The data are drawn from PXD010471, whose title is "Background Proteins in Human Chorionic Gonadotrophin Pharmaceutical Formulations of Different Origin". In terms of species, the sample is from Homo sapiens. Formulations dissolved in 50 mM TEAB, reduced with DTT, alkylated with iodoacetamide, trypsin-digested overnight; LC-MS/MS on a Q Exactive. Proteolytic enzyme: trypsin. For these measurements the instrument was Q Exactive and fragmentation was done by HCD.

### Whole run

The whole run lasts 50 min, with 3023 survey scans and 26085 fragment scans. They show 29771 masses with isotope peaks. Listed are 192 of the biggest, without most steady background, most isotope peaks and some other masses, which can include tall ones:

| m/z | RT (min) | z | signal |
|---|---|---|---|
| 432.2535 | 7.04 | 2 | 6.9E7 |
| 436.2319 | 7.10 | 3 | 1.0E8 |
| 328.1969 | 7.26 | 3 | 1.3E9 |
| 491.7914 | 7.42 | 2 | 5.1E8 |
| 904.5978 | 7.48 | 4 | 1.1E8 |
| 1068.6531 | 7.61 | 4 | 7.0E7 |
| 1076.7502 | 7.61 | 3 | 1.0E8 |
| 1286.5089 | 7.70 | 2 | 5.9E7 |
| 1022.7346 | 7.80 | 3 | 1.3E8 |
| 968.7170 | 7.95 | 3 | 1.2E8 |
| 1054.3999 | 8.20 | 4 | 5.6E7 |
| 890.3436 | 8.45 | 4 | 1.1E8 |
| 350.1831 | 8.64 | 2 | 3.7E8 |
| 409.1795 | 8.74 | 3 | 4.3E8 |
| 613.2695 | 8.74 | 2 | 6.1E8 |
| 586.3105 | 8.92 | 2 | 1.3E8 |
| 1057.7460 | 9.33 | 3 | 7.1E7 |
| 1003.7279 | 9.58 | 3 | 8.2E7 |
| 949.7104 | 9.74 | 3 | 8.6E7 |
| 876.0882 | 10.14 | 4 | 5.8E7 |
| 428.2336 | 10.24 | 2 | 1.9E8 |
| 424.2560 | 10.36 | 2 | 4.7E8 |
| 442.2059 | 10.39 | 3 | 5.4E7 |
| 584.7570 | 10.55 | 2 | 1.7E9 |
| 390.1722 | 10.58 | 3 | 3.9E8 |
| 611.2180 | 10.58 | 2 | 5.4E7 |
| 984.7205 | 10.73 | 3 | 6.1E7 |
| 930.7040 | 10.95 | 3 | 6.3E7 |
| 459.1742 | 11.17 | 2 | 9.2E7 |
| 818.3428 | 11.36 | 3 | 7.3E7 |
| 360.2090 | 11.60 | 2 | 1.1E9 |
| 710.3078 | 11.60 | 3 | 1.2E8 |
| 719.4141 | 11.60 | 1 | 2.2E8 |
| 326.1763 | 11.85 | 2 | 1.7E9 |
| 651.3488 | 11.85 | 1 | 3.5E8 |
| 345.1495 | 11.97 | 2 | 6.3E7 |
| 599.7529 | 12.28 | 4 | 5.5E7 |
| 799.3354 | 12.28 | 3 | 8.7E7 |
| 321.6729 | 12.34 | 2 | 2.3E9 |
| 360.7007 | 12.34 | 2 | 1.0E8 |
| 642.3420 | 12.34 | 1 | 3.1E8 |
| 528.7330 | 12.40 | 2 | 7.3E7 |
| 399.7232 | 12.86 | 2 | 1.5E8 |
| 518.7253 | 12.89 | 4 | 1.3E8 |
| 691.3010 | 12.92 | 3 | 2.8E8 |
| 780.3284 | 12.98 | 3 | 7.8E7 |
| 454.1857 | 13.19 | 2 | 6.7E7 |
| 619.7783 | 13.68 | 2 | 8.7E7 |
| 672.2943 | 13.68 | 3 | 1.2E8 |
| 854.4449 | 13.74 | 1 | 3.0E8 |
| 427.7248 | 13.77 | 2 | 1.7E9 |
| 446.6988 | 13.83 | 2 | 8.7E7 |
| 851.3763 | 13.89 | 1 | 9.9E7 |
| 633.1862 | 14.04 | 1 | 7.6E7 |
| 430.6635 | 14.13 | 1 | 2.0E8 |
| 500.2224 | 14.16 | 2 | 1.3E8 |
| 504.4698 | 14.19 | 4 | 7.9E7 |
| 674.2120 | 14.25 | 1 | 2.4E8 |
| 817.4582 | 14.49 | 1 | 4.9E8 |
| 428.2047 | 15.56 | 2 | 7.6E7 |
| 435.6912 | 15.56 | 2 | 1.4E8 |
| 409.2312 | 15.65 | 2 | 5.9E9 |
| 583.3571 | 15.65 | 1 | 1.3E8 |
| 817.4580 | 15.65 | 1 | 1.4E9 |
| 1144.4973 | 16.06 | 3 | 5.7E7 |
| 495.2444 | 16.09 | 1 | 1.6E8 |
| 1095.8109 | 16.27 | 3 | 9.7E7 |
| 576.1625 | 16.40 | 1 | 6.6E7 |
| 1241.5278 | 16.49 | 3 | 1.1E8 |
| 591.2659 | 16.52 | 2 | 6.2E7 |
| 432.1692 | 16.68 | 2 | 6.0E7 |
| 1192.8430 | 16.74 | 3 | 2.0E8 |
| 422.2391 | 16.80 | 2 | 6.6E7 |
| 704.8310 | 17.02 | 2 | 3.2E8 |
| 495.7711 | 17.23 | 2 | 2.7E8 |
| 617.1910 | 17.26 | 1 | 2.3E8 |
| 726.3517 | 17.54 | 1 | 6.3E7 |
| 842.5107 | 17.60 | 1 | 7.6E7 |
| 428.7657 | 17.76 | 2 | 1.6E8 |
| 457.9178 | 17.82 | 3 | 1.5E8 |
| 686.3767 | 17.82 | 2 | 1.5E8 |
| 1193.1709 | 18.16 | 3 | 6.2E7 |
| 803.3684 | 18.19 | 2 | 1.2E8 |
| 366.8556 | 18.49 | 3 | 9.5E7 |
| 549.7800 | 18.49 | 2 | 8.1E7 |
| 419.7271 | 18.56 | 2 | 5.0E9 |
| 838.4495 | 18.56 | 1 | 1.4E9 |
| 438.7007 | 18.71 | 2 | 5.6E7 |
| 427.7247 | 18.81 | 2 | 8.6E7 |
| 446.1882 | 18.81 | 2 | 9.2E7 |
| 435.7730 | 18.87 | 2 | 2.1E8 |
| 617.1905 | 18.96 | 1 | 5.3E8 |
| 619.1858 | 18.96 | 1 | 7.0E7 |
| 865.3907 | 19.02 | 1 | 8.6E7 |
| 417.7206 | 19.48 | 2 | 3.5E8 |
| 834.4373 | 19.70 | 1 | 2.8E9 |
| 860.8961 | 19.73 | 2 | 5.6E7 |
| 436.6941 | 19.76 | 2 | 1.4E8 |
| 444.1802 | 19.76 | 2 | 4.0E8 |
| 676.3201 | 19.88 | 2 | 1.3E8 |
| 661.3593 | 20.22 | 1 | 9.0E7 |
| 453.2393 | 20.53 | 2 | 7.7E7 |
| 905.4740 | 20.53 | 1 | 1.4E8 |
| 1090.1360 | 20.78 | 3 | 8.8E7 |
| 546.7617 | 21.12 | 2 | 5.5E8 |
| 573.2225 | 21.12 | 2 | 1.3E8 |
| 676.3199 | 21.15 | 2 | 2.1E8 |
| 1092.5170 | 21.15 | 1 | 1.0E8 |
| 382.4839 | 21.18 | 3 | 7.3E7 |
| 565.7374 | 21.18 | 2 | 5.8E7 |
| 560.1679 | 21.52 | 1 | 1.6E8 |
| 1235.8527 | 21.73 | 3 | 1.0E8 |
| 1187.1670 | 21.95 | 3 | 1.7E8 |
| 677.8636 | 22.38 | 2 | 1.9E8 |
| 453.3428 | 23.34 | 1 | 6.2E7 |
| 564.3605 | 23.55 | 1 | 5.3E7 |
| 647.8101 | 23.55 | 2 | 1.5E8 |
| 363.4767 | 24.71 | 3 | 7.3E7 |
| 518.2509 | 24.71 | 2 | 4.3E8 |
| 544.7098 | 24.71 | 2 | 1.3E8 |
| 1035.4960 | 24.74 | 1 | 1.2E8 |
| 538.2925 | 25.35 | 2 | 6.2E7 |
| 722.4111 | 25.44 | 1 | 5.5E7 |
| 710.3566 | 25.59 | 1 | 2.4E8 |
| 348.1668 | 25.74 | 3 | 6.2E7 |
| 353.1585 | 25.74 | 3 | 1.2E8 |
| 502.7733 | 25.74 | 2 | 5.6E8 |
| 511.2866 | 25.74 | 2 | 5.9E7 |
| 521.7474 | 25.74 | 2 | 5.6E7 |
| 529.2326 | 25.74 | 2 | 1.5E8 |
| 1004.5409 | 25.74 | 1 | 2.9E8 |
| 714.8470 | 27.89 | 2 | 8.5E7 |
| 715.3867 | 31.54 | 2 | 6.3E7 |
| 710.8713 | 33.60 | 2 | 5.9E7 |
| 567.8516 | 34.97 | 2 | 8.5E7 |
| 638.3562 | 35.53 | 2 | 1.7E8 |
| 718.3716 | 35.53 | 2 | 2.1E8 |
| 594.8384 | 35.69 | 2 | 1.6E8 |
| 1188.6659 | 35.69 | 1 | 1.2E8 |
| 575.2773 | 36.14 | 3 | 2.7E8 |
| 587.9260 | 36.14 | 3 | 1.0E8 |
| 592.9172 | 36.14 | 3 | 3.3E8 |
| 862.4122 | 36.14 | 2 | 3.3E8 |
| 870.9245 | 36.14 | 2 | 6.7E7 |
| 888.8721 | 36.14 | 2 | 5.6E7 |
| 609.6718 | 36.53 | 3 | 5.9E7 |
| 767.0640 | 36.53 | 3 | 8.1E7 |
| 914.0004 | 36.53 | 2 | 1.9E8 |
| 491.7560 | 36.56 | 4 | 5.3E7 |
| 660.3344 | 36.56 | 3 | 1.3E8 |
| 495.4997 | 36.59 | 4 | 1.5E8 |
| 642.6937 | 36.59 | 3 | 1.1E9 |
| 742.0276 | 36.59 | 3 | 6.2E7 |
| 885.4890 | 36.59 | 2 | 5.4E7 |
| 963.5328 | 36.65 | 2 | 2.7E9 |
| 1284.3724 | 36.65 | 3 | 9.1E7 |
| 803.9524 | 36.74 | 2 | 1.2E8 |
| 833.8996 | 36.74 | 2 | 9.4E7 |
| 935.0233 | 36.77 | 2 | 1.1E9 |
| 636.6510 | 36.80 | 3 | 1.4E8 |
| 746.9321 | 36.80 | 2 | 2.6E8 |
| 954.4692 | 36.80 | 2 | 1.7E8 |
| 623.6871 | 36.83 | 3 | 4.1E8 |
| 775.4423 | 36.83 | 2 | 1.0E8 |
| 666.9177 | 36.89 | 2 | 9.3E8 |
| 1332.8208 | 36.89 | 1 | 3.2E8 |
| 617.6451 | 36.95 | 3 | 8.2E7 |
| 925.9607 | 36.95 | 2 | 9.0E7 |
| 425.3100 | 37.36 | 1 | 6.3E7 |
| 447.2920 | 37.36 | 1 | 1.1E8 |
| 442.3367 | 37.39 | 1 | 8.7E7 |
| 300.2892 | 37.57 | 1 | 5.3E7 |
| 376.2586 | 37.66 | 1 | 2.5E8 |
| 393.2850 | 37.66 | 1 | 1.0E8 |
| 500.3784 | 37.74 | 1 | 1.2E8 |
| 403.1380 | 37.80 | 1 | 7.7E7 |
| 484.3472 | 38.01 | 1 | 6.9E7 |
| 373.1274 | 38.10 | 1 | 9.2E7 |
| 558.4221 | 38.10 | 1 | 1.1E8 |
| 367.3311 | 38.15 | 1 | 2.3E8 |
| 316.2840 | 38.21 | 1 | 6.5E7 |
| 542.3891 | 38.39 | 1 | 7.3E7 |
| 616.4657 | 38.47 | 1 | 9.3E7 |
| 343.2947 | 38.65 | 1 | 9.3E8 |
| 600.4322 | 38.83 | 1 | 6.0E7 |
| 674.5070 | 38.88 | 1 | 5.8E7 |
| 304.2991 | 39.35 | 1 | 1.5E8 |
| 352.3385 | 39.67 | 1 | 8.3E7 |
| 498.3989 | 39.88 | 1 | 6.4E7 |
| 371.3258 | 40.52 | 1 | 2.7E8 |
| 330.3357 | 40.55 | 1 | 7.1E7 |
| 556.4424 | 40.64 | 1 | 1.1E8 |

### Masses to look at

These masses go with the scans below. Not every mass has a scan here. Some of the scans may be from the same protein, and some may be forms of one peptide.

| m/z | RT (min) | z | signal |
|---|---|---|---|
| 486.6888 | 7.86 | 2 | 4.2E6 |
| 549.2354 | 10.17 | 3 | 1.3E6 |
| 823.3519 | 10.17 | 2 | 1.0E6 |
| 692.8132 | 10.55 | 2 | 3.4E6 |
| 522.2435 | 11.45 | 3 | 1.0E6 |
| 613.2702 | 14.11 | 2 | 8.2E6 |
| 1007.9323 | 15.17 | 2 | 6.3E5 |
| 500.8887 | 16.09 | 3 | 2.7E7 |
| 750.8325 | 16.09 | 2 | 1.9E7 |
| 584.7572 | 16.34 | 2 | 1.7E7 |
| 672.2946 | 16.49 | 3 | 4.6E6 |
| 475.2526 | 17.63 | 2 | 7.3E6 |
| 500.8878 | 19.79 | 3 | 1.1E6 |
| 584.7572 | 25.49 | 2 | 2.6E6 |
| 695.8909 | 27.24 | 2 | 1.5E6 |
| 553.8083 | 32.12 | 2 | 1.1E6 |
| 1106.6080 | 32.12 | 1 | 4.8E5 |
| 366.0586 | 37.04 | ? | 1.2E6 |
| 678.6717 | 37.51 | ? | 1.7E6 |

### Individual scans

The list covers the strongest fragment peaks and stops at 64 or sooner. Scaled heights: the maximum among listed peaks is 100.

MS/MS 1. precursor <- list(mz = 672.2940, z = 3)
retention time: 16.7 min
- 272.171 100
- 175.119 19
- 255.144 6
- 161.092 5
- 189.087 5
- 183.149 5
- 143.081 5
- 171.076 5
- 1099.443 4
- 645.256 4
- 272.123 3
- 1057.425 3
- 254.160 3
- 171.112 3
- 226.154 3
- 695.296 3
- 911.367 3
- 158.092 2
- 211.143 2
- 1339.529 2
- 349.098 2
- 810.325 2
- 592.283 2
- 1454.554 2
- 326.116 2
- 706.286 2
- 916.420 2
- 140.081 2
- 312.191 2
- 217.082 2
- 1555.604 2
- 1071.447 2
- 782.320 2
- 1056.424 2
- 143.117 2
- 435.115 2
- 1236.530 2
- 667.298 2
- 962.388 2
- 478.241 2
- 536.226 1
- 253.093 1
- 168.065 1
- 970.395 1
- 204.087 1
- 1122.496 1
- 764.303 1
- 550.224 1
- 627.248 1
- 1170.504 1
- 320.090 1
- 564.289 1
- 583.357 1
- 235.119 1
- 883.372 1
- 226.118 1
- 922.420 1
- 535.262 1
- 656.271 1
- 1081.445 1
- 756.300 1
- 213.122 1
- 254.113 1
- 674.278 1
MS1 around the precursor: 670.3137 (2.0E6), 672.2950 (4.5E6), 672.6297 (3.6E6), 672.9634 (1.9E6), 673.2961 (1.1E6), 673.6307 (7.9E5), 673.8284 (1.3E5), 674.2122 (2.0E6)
Peak labels:
175.119,y1 +R
272.171,y2 +P
706.286,y6
916.420,y8 +PL
189.087,b2 +ST
962.388,b10
1099.443,b11 +H
550.224,b11 2+
158.092,y1-NH3
254.160,y2-H2O
255.144,y2-NH3
171.076,b2-H2O
272.123,b3-H2O
161.092,a2
1071.447,a11
183.149,int PL-CO
211.143,int PL
217.082,int TD
226.154,int PK
235.119,int HP
253.093,int DH
312.191,int PLT
320.090,int TDC
435.115,int TCDD
478.241,int PKDH
645.256,int PLTCDD
Leading candidate: STTDCGGPKDHPLTCDDPR
Match probability: 90%
Other possibilities: nothing close
Source protein: Choriogonadotropin subunit beta variant 2 (CGB2, Q6NT52) (or a close relative)

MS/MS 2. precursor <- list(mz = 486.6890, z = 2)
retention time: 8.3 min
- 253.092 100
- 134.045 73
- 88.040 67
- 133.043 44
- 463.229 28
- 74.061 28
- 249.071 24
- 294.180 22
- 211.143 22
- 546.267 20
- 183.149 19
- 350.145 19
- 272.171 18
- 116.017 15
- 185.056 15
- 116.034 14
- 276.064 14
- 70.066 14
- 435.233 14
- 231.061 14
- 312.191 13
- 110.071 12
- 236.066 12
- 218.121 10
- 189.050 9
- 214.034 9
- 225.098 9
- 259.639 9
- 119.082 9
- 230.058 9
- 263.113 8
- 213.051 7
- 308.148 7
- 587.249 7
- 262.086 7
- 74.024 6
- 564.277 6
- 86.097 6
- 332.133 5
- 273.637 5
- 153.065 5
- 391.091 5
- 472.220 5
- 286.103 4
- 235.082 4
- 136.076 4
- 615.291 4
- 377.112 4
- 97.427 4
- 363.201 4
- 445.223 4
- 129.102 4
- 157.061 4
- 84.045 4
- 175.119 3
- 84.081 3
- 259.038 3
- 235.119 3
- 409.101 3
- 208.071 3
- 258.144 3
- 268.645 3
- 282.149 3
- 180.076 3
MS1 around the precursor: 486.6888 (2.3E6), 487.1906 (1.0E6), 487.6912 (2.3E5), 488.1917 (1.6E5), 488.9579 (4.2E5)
Peak labels:
134.045,y1 +D
249.071,y2 +D
409.101,y3 +C[+57.0215]
253.092,b2 +DH
350.145,b3 +P
463.229,b4 +L
564.277,b5 +T
116.034,y1-H2O
231.061,y2-H2O
391.091,y3-H2O
235.082,b2-H2O
332.133,b3-H2O
445.223,b4-H2O
546.267,b5-H2O
273.637,b5-H2O 2+
88.040,a1
225.098,a2
435.233,a4
183.149,int PL-CO
211.143,int PL
235.119,int HP
262.086,int TC[+57.0215]
276.064,int C[+57.0215]D
294.180,int PLT-H2O
312.191,int PLT
377.112,int TC[+57.0215]D
472.220,int PLTC[+57.0215]
587.249,int PLTC[+57.0215]D
70.066,Imm-P
74.061,Imm-T
86.097,Imm-L/I
110.071,Imm-H
133.043,Imm-C(cam)
Leading candidate: DHPLTC[+57.0215]DD
Match probability: 99%
Other possibilities: nothing close
Source protein: Choriogonadotropin subunit beta variant 2 (CGB2, Q6NT52) (or a close relative)

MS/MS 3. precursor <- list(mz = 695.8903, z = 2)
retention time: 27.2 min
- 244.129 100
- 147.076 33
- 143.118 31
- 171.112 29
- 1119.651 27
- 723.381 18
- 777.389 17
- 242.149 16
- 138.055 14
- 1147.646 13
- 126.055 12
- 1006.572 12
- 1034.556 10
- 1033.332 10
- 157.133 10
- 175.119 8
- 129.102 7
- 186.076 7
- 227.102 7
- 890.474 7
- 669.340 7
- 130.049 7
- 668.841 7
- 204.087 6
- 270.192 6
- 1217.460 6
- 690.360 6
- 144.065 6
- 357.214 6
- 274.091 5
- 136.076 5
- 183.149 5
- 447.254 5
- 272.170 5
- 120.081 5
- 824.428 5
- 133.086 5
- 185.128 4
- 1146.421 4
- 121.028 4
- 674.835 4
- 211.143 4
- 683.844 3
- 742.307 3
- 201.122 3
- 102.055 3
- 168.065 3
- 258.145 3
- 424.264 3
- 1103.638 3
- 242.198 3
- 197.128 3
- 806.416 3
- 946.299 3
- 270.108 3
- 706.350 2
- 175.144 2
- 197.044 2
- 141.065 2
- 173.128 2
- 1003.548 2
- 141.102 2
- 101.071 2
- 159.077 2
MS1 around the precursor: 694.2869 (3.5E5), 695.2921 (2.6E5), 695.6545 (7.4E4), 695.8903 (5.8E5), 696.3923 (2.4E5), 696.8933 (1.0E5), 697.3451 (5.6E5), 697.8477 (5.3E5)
Peak labels:
147.076,y1 +Q
244.129,y2 +P
357.214,y3 +L
270.192,b2 +RL
424.264,b4 +PG
723.381,b7 +PSD
824.428,b8 +T
1034.556,b10 +PI
1147.646,b11 +L
130.049,y1-NH3
227.102,y2-NH3
706.350,b7-NH3
806.416,b8-H2O
242.198,a2
1006.572,a10
1119.651,a11
101.071,Imm-Q
Leading candidate: RLPGPSDTPILPQ
Match probability: 99%
Other possibilities: nothing close
Source protein: Choriogonadotropin subunit beta variant 2 (CGB2, Q6NT52) (or a close relative)

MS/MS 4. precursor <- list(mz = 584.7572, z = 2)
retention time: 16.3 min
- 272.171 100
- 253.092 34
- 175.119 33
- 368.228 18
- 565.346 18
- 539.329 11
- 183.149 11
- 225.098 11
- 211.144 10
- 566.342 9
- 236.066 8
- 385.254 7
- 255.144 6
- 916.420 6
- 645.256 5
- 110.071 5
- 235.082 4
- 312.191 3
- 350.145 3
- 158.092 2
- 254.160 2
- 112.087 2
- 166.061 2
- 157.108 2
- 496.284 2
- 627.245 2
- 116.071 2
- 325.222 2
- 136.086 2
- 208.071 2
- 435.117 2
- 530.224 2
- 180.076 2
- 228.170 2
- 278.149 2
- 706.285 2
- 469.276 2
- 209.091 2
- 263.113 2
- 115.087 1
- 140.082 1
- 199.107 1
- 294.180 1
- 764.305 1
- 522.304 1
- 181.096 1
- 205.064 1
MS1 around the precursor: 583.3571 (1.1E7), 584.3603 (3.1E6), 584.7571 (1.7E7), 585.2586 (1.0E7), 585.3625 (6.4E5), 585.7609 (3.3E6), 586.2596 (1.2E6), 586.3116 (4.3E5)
Against scan 1, this peptide measures about 846.36 Da lighter. The peaks in common include that scan's y1, y2, y6 and y8.
Peak labels:
175.119,y1 +R
272.171,y2 +P
706.285,y6
916.420,y8 +PL
253.092,b2 +DH
350.145,b3 +P
157.108,y1-H2O
158.092,y1-NH3
254.160,y2-H2O
255.144,y2-NH3
235.082,b2-H2O
764.305,b7-H2O
225.098,a2
183.149,int PL-CO
205.064,int TC
211.144,int PL
294.180,int PLT-H2O
312.191,int PLT
435.117,int TCDD
530.224,int PLTCD
645.256,int PLTCDD
110.071,Imm-H
112.087,Imm-R-NH3
Leading candidate: DHPLTCDDPR
Match probability: 99%
Other possibilities: nothing close
Source protein: Choriogonadotropin subunit beta variant 2 (CGB2, Q6NT52) (or a close relative)

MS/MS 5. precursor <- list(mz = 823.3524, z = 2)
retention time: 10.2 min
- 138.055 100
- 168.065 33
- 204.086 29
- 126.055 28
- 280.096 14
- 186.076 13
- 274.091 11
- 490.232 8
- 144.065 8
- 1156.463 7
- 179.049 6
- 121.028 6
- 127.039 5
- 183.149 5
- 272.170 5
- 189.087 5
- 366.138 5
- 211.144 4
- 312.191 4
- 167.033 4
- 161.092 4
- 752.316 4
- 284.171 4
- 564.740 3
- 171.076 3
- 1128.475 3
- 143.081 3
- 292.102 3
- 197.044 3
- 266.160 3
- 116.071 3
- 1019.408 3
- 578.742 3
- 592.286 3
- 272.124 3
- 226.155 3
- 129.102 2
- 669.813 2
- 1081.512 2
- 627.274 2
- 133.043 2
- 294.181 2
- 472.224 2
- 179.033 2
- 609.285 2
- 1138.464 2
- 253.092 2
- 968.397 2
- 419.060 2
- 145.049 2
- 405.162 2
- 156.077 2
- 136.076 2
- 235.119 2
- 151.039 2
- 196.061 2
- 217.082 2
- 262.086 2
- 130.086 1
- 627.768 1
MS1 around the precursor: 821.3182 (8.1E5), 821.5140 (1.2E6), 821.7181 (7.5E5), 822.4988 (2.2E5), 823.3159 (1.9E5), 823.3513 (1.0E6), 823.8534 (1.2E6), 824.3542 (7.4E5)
Peak labels:
179.049,y1 +C[+57.0215]
280.096,y2 +T
490.232,y4 +PL
1081.512,y10
189.087,b2 +ST
405.162,b4 +TD
1019.408,b10
1156.463,b11 +H
578.742,b11 2+
262.086,y2-H2O
472.224,y4-H2O
609.285,y5-H2O
171.076,b2-H2O
272.124,b3-H2O
1138.464,b11-H2O
161.092,a2
1128.475,a11
133.043,Imm-C(cam)
Leading candidate: STTDC[+57.0215]GGPKDHPLTC[+57.0215]
Match probability: 99%
Other possibilities: nothing close
Source protein: Choriogonadotropin subunit beta variant 2 (CGB2, Q6NT52) (or a close relative)

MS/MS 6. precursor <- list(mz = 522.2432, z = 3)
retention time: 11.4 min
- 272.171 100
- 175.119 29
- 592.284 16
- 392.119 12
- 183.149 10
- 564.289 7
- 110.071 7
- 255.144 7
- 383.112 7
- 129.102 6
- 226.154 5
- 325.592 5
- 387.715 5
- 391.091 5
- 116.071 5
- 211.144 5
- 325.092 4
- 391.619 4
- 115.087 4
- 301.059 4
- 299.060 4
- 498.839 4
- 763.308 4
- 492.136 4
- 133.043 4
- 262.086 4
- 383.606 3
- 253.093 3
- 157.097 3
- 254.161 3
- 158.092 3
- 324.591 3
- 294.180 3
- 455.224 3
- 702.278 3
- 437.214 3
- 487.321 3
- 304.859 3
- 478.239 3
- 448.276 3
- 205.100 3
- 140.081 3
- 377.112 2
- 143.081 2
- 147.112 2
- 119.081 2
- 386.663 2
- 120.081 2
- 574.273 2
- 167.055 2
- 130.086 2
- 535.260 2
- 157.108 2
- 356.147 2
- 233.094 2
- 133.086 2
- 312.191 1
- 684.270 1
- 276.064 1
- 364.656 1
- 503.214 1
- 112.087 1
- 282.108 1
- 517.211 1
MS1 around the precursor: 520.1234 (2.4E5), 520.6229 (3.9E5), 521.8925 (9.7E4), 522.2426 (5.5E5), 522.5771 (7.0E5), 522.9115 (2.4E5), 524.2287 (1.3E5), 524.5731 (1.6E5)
Peak labels:
175.119,y1 +R
272.171,y2 +P
763.308,y6
455.224,b5
592.284,b6 +H
157.108,y1-H2O
158.092,y1-NH3
254.161,y2-H2O
255.144,y2-NH3
437.214,b5-H2O
574.273,b6-H2O
564.289,a6
183.149,int PL-CO
211.144,int PL
226.154,int PK
253.093,int DH
262.086,int TC[+57.0215]
276.064,int C[+57.0215]D
294.180,int PLT-H2O
312.191,int PLT
377.112,int TC[+57.0215]D
391.091,int C[+57.0215]DD
478.239,int PKDH
492.136,int TC[+57.0215]DD
702.278,int PLTC[+57.0215]DD
110.071,Imm-H
112.087,Imm-R-NH3
133.043,Imm-C(cam)
Leading candidate: GGPKDHPLTC[+57.0215]DDPR
Match probability: 85%
Other possibilities: nothing close
Source protein: Choriogonadotropin subunit beta variant 2 (CGB2, Q6NT52) (or a close relative)

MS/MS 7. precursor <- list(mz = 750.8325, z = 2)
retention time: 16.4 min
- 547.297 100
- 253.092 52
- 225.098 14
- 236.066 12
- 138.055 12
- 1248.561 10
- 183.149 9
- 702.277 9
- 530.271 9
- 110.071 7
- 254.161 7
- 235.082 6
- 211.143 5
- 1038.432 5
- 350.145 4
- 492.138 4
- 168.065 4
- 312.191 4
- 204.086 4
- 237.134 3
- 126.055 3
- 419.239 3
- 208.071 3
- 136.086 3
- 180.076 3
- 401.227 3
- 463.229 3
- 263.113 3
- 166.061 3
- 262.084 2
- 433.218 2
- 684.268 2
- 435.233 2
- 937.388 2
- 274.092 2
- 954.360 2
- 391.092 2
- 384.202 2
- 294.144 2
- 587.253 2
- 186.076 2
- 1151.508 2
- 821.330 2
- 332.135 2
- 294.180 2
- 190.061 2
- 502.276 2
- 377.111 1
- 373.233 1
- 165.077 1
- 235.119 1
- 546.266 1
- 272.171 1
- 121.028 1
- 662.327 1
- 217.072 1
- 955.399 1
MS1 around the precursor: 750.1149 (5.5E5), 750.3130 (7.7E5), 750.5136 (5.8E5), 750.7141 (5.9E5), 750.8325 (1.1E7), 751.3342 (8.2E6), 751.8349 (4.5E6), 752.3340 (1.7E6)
Relative to scan 4, this peptide measures about 332.15 Da heavier. Recurring here: scan 4's b2 and b3. Shifted by that mass: that scan's y6 to 1038.432 (y8 here), y8 to 1248.561 (y10 here).
Peak labels:
294.144,y2 +FQ
547.297,y4 +PR
662.327,y5 +D
937.388,y7 +C[+57.0215]D
1038.432,y8 +T
1151.508,y9 +L
1248.561,y10 +P
253.092,b2 +DH
350.145,b3 +P
463.229,b4 +L
954.360,b8
433.218,y3-NH3
530.271,y4-NH3
235.082,b2-H2O
332.135,b3-H2O
546.266,b5-H2O
821.330,b7-H2O
225.098,a2
435.233,a4
183.149,int PL-CO
211.143,int PL
235.119,int HP
254.161,int PR
262.084,int TC[+57.0215]
294.180,int PLT-H2O
312.191,int PLT
377.111,int TC[+57.0215]D
391.092,int C[+57.0215]DD
401.227,int PRF
492.138,int TC[+57.0215]DD
702.277,int PLTC[+57.0215]DD
110.071,Imm-H
Leading candidate: DHPLTC[+57.0215]DDPRFQ
Match probability: 99%
Other possibilities: nothing close
Source protein: Choriogonadotropin subunit beta variant 2 (CGB2, Q6NT52) (or a close relative)

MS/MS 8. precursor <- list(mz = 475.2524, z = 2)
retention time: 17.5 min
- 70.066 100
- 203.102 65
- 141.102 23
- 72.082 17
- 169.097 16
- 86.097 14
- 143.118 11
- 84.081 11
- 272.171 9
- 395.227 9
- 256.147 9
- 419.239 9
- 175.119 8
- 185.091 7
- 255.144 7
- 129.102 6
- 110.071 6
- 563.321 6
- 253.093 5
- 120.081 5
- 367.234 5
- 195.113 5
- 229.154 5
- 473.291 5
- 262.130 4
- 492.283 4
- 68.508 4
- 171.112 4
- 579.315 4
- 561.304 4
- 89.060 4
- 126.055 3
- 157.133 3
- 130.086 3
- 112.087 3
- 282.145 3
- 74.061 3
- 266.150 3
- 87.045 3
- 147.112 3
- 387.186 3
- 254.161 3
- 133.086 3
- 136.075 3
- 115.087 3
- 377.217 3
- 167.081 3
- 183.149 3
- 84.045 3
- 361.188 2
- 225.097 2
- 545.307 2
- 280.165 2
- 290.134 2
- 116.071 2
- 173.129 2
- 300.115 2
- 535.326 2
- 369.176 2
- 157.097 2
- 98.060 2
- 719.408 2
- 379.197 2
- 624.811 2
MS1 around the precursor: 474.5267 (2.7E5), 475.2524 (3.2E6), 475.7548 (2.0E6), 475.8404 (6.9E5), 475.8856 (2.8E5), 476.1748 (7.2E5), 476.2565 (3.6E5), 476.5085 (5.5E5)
Peak labels:
203.102,y2 +PS
290.134,y3 +S
387.186,y4 +P
169.097,b2 +AP
266.150,b3 +P
563.321,b6 +PSL
185.091,y2-H2O
369.176,y4-H2O
545.307,b6-H2O
141.102,a2
535.326,a6
195.113,int PP
282.145,int PPS
379.197,int PPPS
395.227,int PPSL
492.283,int PPPSL
579.315,int PPSLPS
70.066,Imm-P
86.097,Imm-L/I
Leading candidate: APPPSLPSPS
Match probability: 98%
Other possibilities: nothing close
Source protein: Choriogonadotropin subunit beta variant 2 (CGB2, Q6NT52) (or a close relative)

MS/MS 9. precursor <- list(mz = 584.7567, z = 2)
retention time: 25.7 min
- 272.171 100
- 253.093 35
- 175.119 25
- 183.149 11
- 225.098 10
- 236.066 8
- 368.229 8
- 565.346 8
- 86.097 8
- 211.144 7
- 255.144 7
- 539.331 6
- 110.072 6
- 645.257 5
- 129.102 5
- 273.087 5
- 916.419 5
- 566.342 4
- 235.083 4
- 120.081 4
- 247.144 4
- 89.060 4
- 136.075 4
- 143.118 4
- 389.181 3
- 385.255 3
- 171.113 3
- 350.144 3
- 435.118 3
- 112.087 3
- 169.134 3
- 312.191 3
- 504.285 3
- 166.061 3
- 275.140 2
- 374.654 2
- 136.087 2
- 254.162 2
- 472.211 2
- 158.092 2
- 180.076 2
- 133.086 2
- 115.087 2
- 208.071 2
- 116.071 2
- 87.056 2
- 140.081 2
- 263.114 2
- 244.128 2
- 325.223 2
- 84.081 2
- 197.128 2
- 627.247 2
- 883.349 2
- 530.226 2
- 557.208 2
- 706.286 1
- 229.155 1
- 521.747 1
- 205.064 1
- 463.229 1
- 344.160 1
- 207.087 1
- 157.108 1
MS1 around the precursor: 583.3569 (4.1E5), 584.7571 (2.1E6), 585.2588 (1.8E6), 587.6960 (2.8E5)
The same precursor as scan 4, but 9 min later. The peaks in common include scan 4's b2, b3, y1, y2, y6 and y8.
Peak labels:
175.119,y1 +R
272.171,y2 +P
706.286,y6
916.419,y8 +PL
253.093,b2 +DH
350.144,b3 +P
463.229,b4 +L
157.108,y1-H2O
158.092,y1-NH3
254.162,y2-H2O
255.144,y2-NH3
235.083,b2-H2O
225.098,a2
183.149,int PL-CO
205.064,int TC
211.144,int PL
312.191,int PLT
435.118,int TCDD
530.226,int PLTCD
645.257,int PLTCDD
86.097,Imm-L/I
110.072,Imm-H
112.087,Imm-R-NH3
Leading candidate: DHPLTCDDPR
Match probability: 98%
Other possibilities: nothing close
Source protein: Choriogonadotropin subunit beta variant 2 (CGB2, Q6NT52) (or a close relative)

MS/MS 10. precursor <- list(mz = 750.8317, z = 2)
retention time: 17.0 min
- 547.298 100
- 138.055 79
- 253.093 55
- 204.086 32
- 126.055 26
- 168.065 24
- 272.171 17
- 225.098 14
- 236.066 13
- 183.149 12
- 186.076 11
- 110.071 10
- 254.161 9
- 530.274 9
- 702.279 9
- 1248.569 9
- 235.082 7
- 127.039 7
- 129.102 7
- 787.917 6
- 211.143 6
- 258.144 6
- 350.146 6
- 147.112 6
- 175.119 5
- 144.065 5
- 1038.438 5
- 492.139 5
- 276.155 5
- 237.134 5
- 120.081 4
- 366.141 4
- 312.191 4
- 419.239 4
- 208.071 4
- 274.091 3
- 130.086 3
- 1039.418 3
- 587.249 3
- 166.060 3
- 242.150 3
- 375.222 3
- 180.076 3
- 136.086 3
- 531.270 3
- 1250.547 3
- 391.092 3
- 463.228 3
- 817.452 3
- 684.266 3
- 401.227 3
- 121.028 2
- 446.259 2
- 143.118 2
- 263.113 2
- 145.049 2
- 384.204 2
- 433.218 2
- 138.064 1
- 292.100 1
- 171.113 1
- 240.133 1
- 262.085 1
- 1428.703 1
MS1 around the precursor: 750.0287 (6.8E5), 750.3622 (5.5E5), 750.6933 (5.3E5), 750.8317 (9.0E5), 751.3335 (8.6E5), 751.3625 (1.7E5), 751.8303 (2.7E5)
Peak labels:
547.298,y4
1038.438,y8
1248.569,y10 +PL
253.093,b2 +DH
350.146,b3 +P
463.228,b4 +L
433.218,y3-NH3
530.274,y4-NH3
235.082,b2-H2O
225.098,a2
312.191,int PLT
391.092,int C[+57.0215]DD
401.227,int PRF
492.139,int TC[+57.0215]DD
587.249,int PLTC[+57.0215]D
702.279,int PLTC[+57.0215]DD
110.071,Imm-H
120.081,Imm-F
Leading candidate: DHPLTC[+57.0215]DDPRFQ
Match probability: 50%
Other possibilities: nothing close
Source protein: Choriogonadotropin subunit beta variant 2 (CGB2, Q6NT52) (or a close relative), if the peptide is right

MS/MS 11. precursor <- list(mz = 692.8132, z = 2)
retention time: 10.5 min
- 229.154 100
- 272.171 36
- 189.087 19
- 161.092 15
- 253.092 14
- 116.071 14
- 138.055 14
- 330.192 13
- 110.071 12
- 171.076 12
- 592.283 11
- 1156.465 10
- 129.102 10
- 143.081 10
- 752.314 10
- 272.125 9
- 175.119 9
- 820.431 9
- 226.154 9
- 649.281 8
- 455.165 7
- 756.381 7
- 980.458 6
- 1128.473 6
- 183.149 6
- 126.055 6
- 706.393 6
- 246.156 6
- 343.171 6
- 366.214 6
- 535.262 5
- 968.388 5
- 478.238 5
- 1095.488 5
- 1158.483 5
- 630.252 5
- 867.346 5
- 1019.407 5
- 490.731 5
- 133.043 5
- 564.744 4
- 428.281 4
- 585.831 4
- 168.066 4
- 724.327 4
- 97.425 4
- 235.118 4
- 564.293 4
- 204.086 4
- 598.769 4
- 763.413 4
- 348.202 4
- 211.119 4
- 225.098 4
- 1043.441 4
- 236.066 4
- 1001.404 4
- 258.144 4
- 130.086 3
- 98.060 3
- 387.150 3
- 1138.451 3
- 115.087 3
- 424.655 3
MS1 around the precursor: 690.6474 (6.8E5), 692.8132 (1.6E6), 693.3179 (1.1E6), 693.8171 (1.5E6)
Compared with scan 5, the neutral mass is about 261.08 Da lighter. The peaks in common include that scan's b2, b10 and b11. Moved by the same mass: that scan's y4 to 229.154 (y2 here), y10 to 820.431 (y8 here).
Peak labels:
229.154,y2 +PL
366.214,y3 +H
706.393,y6 +PKD
763.413,y7 +G
820.431,y8 +G
980.458,y9 +C[+57.0215]
490.731,y9 2+
1095.488,y10 +D
598.769,y11 2+ +T
189.087,b2 +ST
1019.407,b10
1156.465,b11 +H
348.202,y3-H2O
171.076,b2-H2O
272.125,b3-H2O
387.150,b4-H2O
1001.404,b10-H2O
1138.451,b11-H2O
161.092,a2
1128.473,a11
225.098,int DH-CO
226.154,int PK
235.118,int HP
253.092,int DH
478.238,int PKDH
110.071,Imm-H
133.043,Imm-C(cam)
Leading candidate: STTDC[+57.0215]GGPKDHPL
Match probability: 99%
Other possibilities: nothing close
Source protein: Choriogonadotropin subunit beta variant 2 (CGB2, Q6NT52) (or a close relative)

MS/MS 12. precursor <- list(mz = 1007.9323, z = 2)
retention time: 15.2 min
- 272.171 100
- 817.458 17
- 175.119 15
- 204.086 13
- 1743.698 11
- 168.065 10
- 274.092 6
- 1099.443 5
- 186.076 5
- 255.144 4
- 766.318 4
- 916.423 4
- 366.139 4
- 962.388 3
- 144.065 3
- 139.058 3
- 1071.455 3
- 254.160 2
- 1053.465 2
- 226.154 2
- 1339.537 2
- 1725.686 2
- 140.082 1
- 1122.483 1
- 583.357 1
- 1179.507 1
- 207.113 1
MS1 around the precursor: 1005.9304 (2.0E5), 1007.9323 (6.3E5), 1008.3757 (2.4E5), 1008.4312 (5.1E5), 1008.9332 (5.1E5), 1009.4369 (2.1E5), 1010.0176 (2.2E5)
Same neutral mass as scan 1, at another charge. Recurring here: scan 1's b10, b11, y1, y2 and y8.
Peak labels:
175.119,y1 +R
272.171,y2 +P
916.423,y8
1053.465,y9 +H
962.388,b10
1099.443,b11 +H
1743.698,b17
254.160,y2-H2O
255.144,y2-NH3
1725.686,b17-H2O
1071.455,a11
226.154,int PK
Leading candidate: STTDCGGPKDHPLTCDDPR
Match probability: 60%
Other possibilities: nothing close
Source protein: Choriogonadotropin subunit beta variant 2 (CGB2, Q6NT52) (or a close relative), if the peptide is right

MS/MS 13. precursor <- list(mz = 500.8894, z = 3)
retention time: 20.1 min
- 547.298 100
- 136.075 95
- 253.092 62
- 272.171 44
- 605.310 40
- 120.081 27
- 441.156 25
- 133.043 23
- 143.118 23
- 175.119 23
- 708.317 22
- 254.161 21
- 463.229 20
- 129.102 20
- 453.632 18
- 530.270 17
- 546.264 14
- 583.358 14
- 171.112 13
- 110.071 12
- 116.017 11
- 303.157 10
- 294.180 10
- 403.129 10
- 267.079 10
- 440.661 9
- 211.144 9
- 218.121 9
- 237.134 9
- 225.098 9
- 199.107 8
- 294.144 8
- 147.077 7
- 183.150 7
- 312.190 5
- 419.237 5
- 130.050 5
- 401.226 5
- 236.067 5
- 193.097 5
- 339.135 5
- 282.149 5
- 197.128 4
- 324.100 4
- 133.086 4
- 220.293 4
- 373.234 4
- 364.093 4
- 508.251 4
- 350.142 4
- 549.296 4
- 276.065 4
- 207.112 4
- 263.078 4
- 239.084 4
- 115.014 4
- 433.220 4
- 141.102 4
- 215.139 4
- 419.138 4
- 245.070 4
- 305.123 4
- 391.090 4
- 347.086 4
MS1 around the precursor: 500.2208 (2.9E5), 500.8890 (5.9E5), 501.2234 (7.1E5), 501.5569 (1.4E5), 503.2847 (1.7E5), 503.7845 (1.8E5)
The same neutral mass as scan 7, at another charge, but 4 min later. Recurring here: scan 7's b2, b3, b4, y2 and y4.
Peak labels:
147.077,y1 +Q
294.144,y2 +F
547.298,y4 +PR
253.092,b2 +DH
350.142,b3 +P
463.229,b4 +L
130.050,y1-NH3
433.220,y3-NH3
530.270,y4-NH3
546.264,b5-H2O
225.098,a2
294.180,int PLT-H2O
312.190,int PLT
391.090,int C[+57.0215]DD
401.226,int PRF
110.071,Imm-H
120.081,Imm-F
133.043,Imm-C(cam)
Leading candidate: DHPLTC[+57.0215]DDPRFQ
Match probability: 99%
Other possibilities: nothing close
Source protein: Choriogonadotropin subunit beta variant 2 (CGB2, Q6NT52) (or a close relative)

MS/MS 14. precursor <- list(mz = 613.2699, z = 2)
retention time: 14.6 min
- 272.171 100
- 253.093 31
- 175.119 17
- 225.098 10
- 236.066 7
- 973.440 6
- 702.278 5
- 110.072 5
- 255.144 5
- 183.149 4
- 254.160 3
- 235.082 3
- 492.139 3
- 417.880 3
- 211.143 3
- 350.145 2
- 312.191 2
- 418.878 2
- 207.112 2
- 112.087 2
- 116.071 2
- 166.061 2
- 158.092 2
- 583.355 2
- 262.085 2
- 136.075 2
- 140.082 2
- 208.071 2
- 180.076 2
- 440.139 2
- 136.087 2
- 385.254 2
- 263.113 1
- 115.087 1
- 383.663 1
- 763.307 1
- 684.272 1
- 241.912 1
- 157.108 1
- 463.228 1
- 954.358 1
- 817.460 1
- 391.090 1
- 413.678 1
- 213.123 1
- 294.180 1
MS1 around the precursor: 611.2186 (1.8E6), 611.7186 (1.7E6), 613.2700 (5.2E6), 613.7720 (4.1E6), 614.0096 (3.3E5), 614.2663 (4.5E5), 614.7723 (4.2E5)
Compared with scan 4, the neutral mass is about 57.03 Da heavier. Shared peaks include that scan's b2, b3, y1 and y2. Moved by the same mass: that scan's y6 to 763.307, y8 to 973.440.
Peak labels:
175.119,y1 +R
272.171,y2 +P
763.307,y6
973.440,y8 +PL
253.093,b2 +DH
350.145,b3 +P
463.228,b4 +L
954.358,b8
157.108,y1-H2O
158.092,y1-NH3
254.160,y2-H2O
255.144,y2-NH3
235.082,b2-H2O
225.098,a2
183.149,int PL-CO
211.143,int PL
262.085,int TC[+57.0215]
294.180,int PLT-H2O
312.191,int PLT
391.090,int C[+57.0215]DD
492.139,int TC[+57.0215]DD
702.278,int PLTC[+57.0215]DD
110.072,Imm-H
112.087,Imm-R-NH3
Leading candidate: DHPLTC[+57.0215]DDPR
Match probability: 98%
Other possibilities: nothing close
Source protein: Choriogonadotropin subunit beta variant 2 (CGB2, Q6NT52) (or a close relative)

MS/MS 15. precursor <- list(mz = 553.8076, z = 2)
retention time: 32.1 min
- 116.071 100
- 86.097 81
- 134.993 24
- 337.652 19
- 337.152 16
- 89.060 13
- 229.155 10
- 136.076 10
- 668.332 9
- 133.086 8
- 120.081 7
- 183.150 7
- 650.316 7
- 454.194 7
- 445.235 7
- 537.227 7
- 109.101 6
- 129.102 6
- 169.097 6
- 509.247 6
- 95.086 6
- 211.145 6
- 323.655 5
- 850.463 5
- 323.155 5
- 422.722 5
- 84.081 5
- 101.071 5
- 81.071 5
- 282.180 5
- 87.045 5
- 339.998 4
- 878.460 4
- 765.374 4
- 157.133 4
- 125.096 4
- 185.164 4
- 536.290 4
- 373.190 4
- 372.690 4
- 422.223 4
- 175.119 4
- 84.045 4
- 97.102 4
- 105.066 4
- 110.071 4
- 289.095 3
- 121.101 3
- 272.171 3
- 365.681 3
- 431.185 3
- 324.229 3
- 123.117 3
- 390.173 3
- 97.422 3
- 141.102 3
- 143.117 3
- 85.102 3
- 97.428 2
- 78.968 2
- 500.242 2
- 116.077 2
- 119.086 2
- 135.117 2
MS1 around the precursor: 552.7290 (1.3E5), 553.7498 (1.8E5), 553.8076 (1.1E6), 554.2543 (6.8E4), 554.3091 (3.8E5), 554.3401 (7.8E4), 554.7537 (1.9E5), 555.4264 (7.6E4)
Peak labels:
116.071,y1 +P
229.155,y2 +L
211.145,b2 +LP
668.332,b7
765.374,b8 +P
878.460,b9 +I
324.229,y3-H2O
650.316,b7-H2O
183.150,a2
850.463,a9
454.194,int PGPSD
86.097,Imm-L/I
Leading candidate: LPGPSDTPILP
Match probability: 98%
Other possibilities: nothing close
Source protein: Choriogonadotropin subunit beta variant 2 (CGB2, Q6NT52) (or a close relative)

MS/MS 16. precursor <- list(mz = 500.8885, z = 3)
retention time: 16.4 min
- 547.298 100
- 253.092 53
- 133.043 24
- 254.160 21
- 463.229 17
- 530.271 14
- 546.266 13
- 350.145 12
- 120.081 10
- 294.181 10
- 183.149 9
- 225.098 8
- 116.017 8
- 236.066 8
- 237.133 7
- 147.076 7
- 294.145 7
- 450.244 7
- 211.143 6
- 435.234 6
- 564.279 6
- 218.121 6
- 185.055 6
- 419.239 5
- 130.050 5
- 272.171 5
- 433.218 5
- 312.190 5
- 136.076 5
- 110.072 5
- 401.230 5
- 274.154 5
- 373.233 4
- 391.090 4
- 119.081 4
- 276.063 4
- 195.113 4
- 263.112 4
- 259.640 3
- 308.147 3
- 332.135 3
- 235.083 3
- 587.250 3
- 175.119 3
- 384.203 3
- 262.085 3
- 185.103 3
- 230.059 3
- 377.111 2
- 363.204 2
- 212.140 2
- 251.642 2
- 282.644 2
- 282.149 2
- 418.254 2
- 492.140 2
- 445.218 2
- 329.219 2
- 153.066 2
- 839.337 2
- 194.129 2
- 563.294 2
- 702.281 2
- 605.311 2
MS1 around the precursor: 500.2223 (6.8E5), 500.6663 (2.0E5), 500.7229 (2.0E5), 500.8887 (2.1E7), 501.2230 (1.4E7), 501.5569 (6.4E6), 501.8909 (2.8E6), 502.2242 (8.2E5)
Same precursor as scan 13, but 4 min earlier. The peaks in common include that scan's b2, b3, b4, y1, y2 and y4.
Peak labels:
147.076,y1 +Q
294.145,y2 +F
450.244,y3 +R
547.298,y4 +P
274.154,y4 2+
253.092,b2 +DH
350.145,b3 +P
463.229,b4 +L
564.279,b5 +T
282.644,b5 2+
839.337,b7 +C[+57.0215]D
130.050,y1-NH3
433.218,y3-NH3
530.271,y4-NH3
235.083,b2-H2O
332.135,b3-H2O
445.218,b4-H2O
546.266,b5-H2O
225.098,a2
435.234,a4
183.149,int PL-CO
211.143,int PL
254.160,int PR
262.085,int TC[+57.0215]
276.063,int C[+57.0215]D
294.181,int PLT-H2O
312.190,int PLT
377.111,int TC[+57.0215]D
391.090,int C[+57.0215]DD
401.230,int PRF
492.140,int TC[+57.0215]DD
587.250,int PLTC[+57.0215]D
110.072,Imm-H
120.081,Imm-F
133.043,Imm-C(cam)
Leading candidate: DHPLTC[+57.0215]DDPRFQ
Match probability: 99%
Other possibilities: nothing close
Source protein: Choriogonadotropin subunit beta variant 2 (CGB2, Q6NT52) (or a close relative)

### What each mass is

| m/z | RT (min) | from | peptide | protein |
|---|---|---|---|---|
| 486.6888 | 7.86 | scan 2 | DHPLTC[+57.0215]DD | CGB2 (or a close relative) |
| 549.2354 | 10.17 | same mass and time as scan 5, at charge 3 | STTDC[+57.0215]GGPKDHPLTC[+57.0215] | CGB2 (or a close relative) |
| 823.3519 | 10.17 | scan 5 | STTDC[+57.0215]GGPKDHPLTC[+57.0215] | CGB2 (or a close relative) |
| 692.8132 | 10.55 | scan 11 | STTDC[+57.0215]GGPKDHPL | CGB2 (or a close relative) |
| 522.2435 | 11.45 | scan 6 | GGPKDHPLTC[+57.0215]DDPR | CGB2 (or a close relative) |
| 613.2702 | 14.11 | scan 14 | DHPLTC[+57.0215]DDPR | CGB2 (or a close relative) |
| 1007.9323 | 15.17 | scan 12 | STTDCGGPKDHPLTCDDPR (uncertain) | CGB2 (or a close relative), if the peptide is right |
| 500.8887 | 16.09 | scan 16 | DHPLTC[+57.0215]DDPRFQ | CGB2 (or a close relative) |
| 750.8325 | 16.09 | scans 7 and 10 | DHPLTC[+57.0215]DDPRFQ | CGB2 (or a close relative) |
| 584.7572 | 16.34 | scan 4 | DHPLTCDDPR | CGB2 (or a close relative) |
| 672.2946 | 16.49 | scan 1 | STTDCGGPKDHPLTCDDPR | CGB2 (or a close relative) |
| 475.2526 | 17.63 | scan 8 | APPPSLPSPS | CGB2 (or a close relative) |
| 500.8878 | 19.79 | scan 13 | DHPLTC[+57.0215]DDPRFQ | CGB2 (or a close relative) |
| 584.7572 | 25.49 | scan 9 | DHPLTCDDPR | CGB2 (or a close relative) |
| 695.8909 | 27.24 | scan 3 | RLPGPSDTPILPQ | CGB2 (or a close relative) |
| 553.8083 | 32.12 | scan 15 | LPGPSDTPILP | CGB2 (or a close relative) |
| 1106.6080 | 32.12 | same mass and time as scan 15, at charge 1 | LPGPSDTPILP | CGB2 (or a close relative) |
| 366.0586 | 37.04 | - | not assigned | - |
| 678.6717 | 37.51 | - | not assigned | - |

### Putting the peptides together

- Scans 1, 2, 3, 4, 5, 6, 7, 8, 9, 11, 13, 14, 15 and 16: 10 peptides of Choriogonadotropin subunit beta variant 2 (CGB2, Q6NT52). These scans cover residues 114-134 and 141-163 of its 163 residues. Each could also come from a close relative. Scans 10 and 12 may belong here too.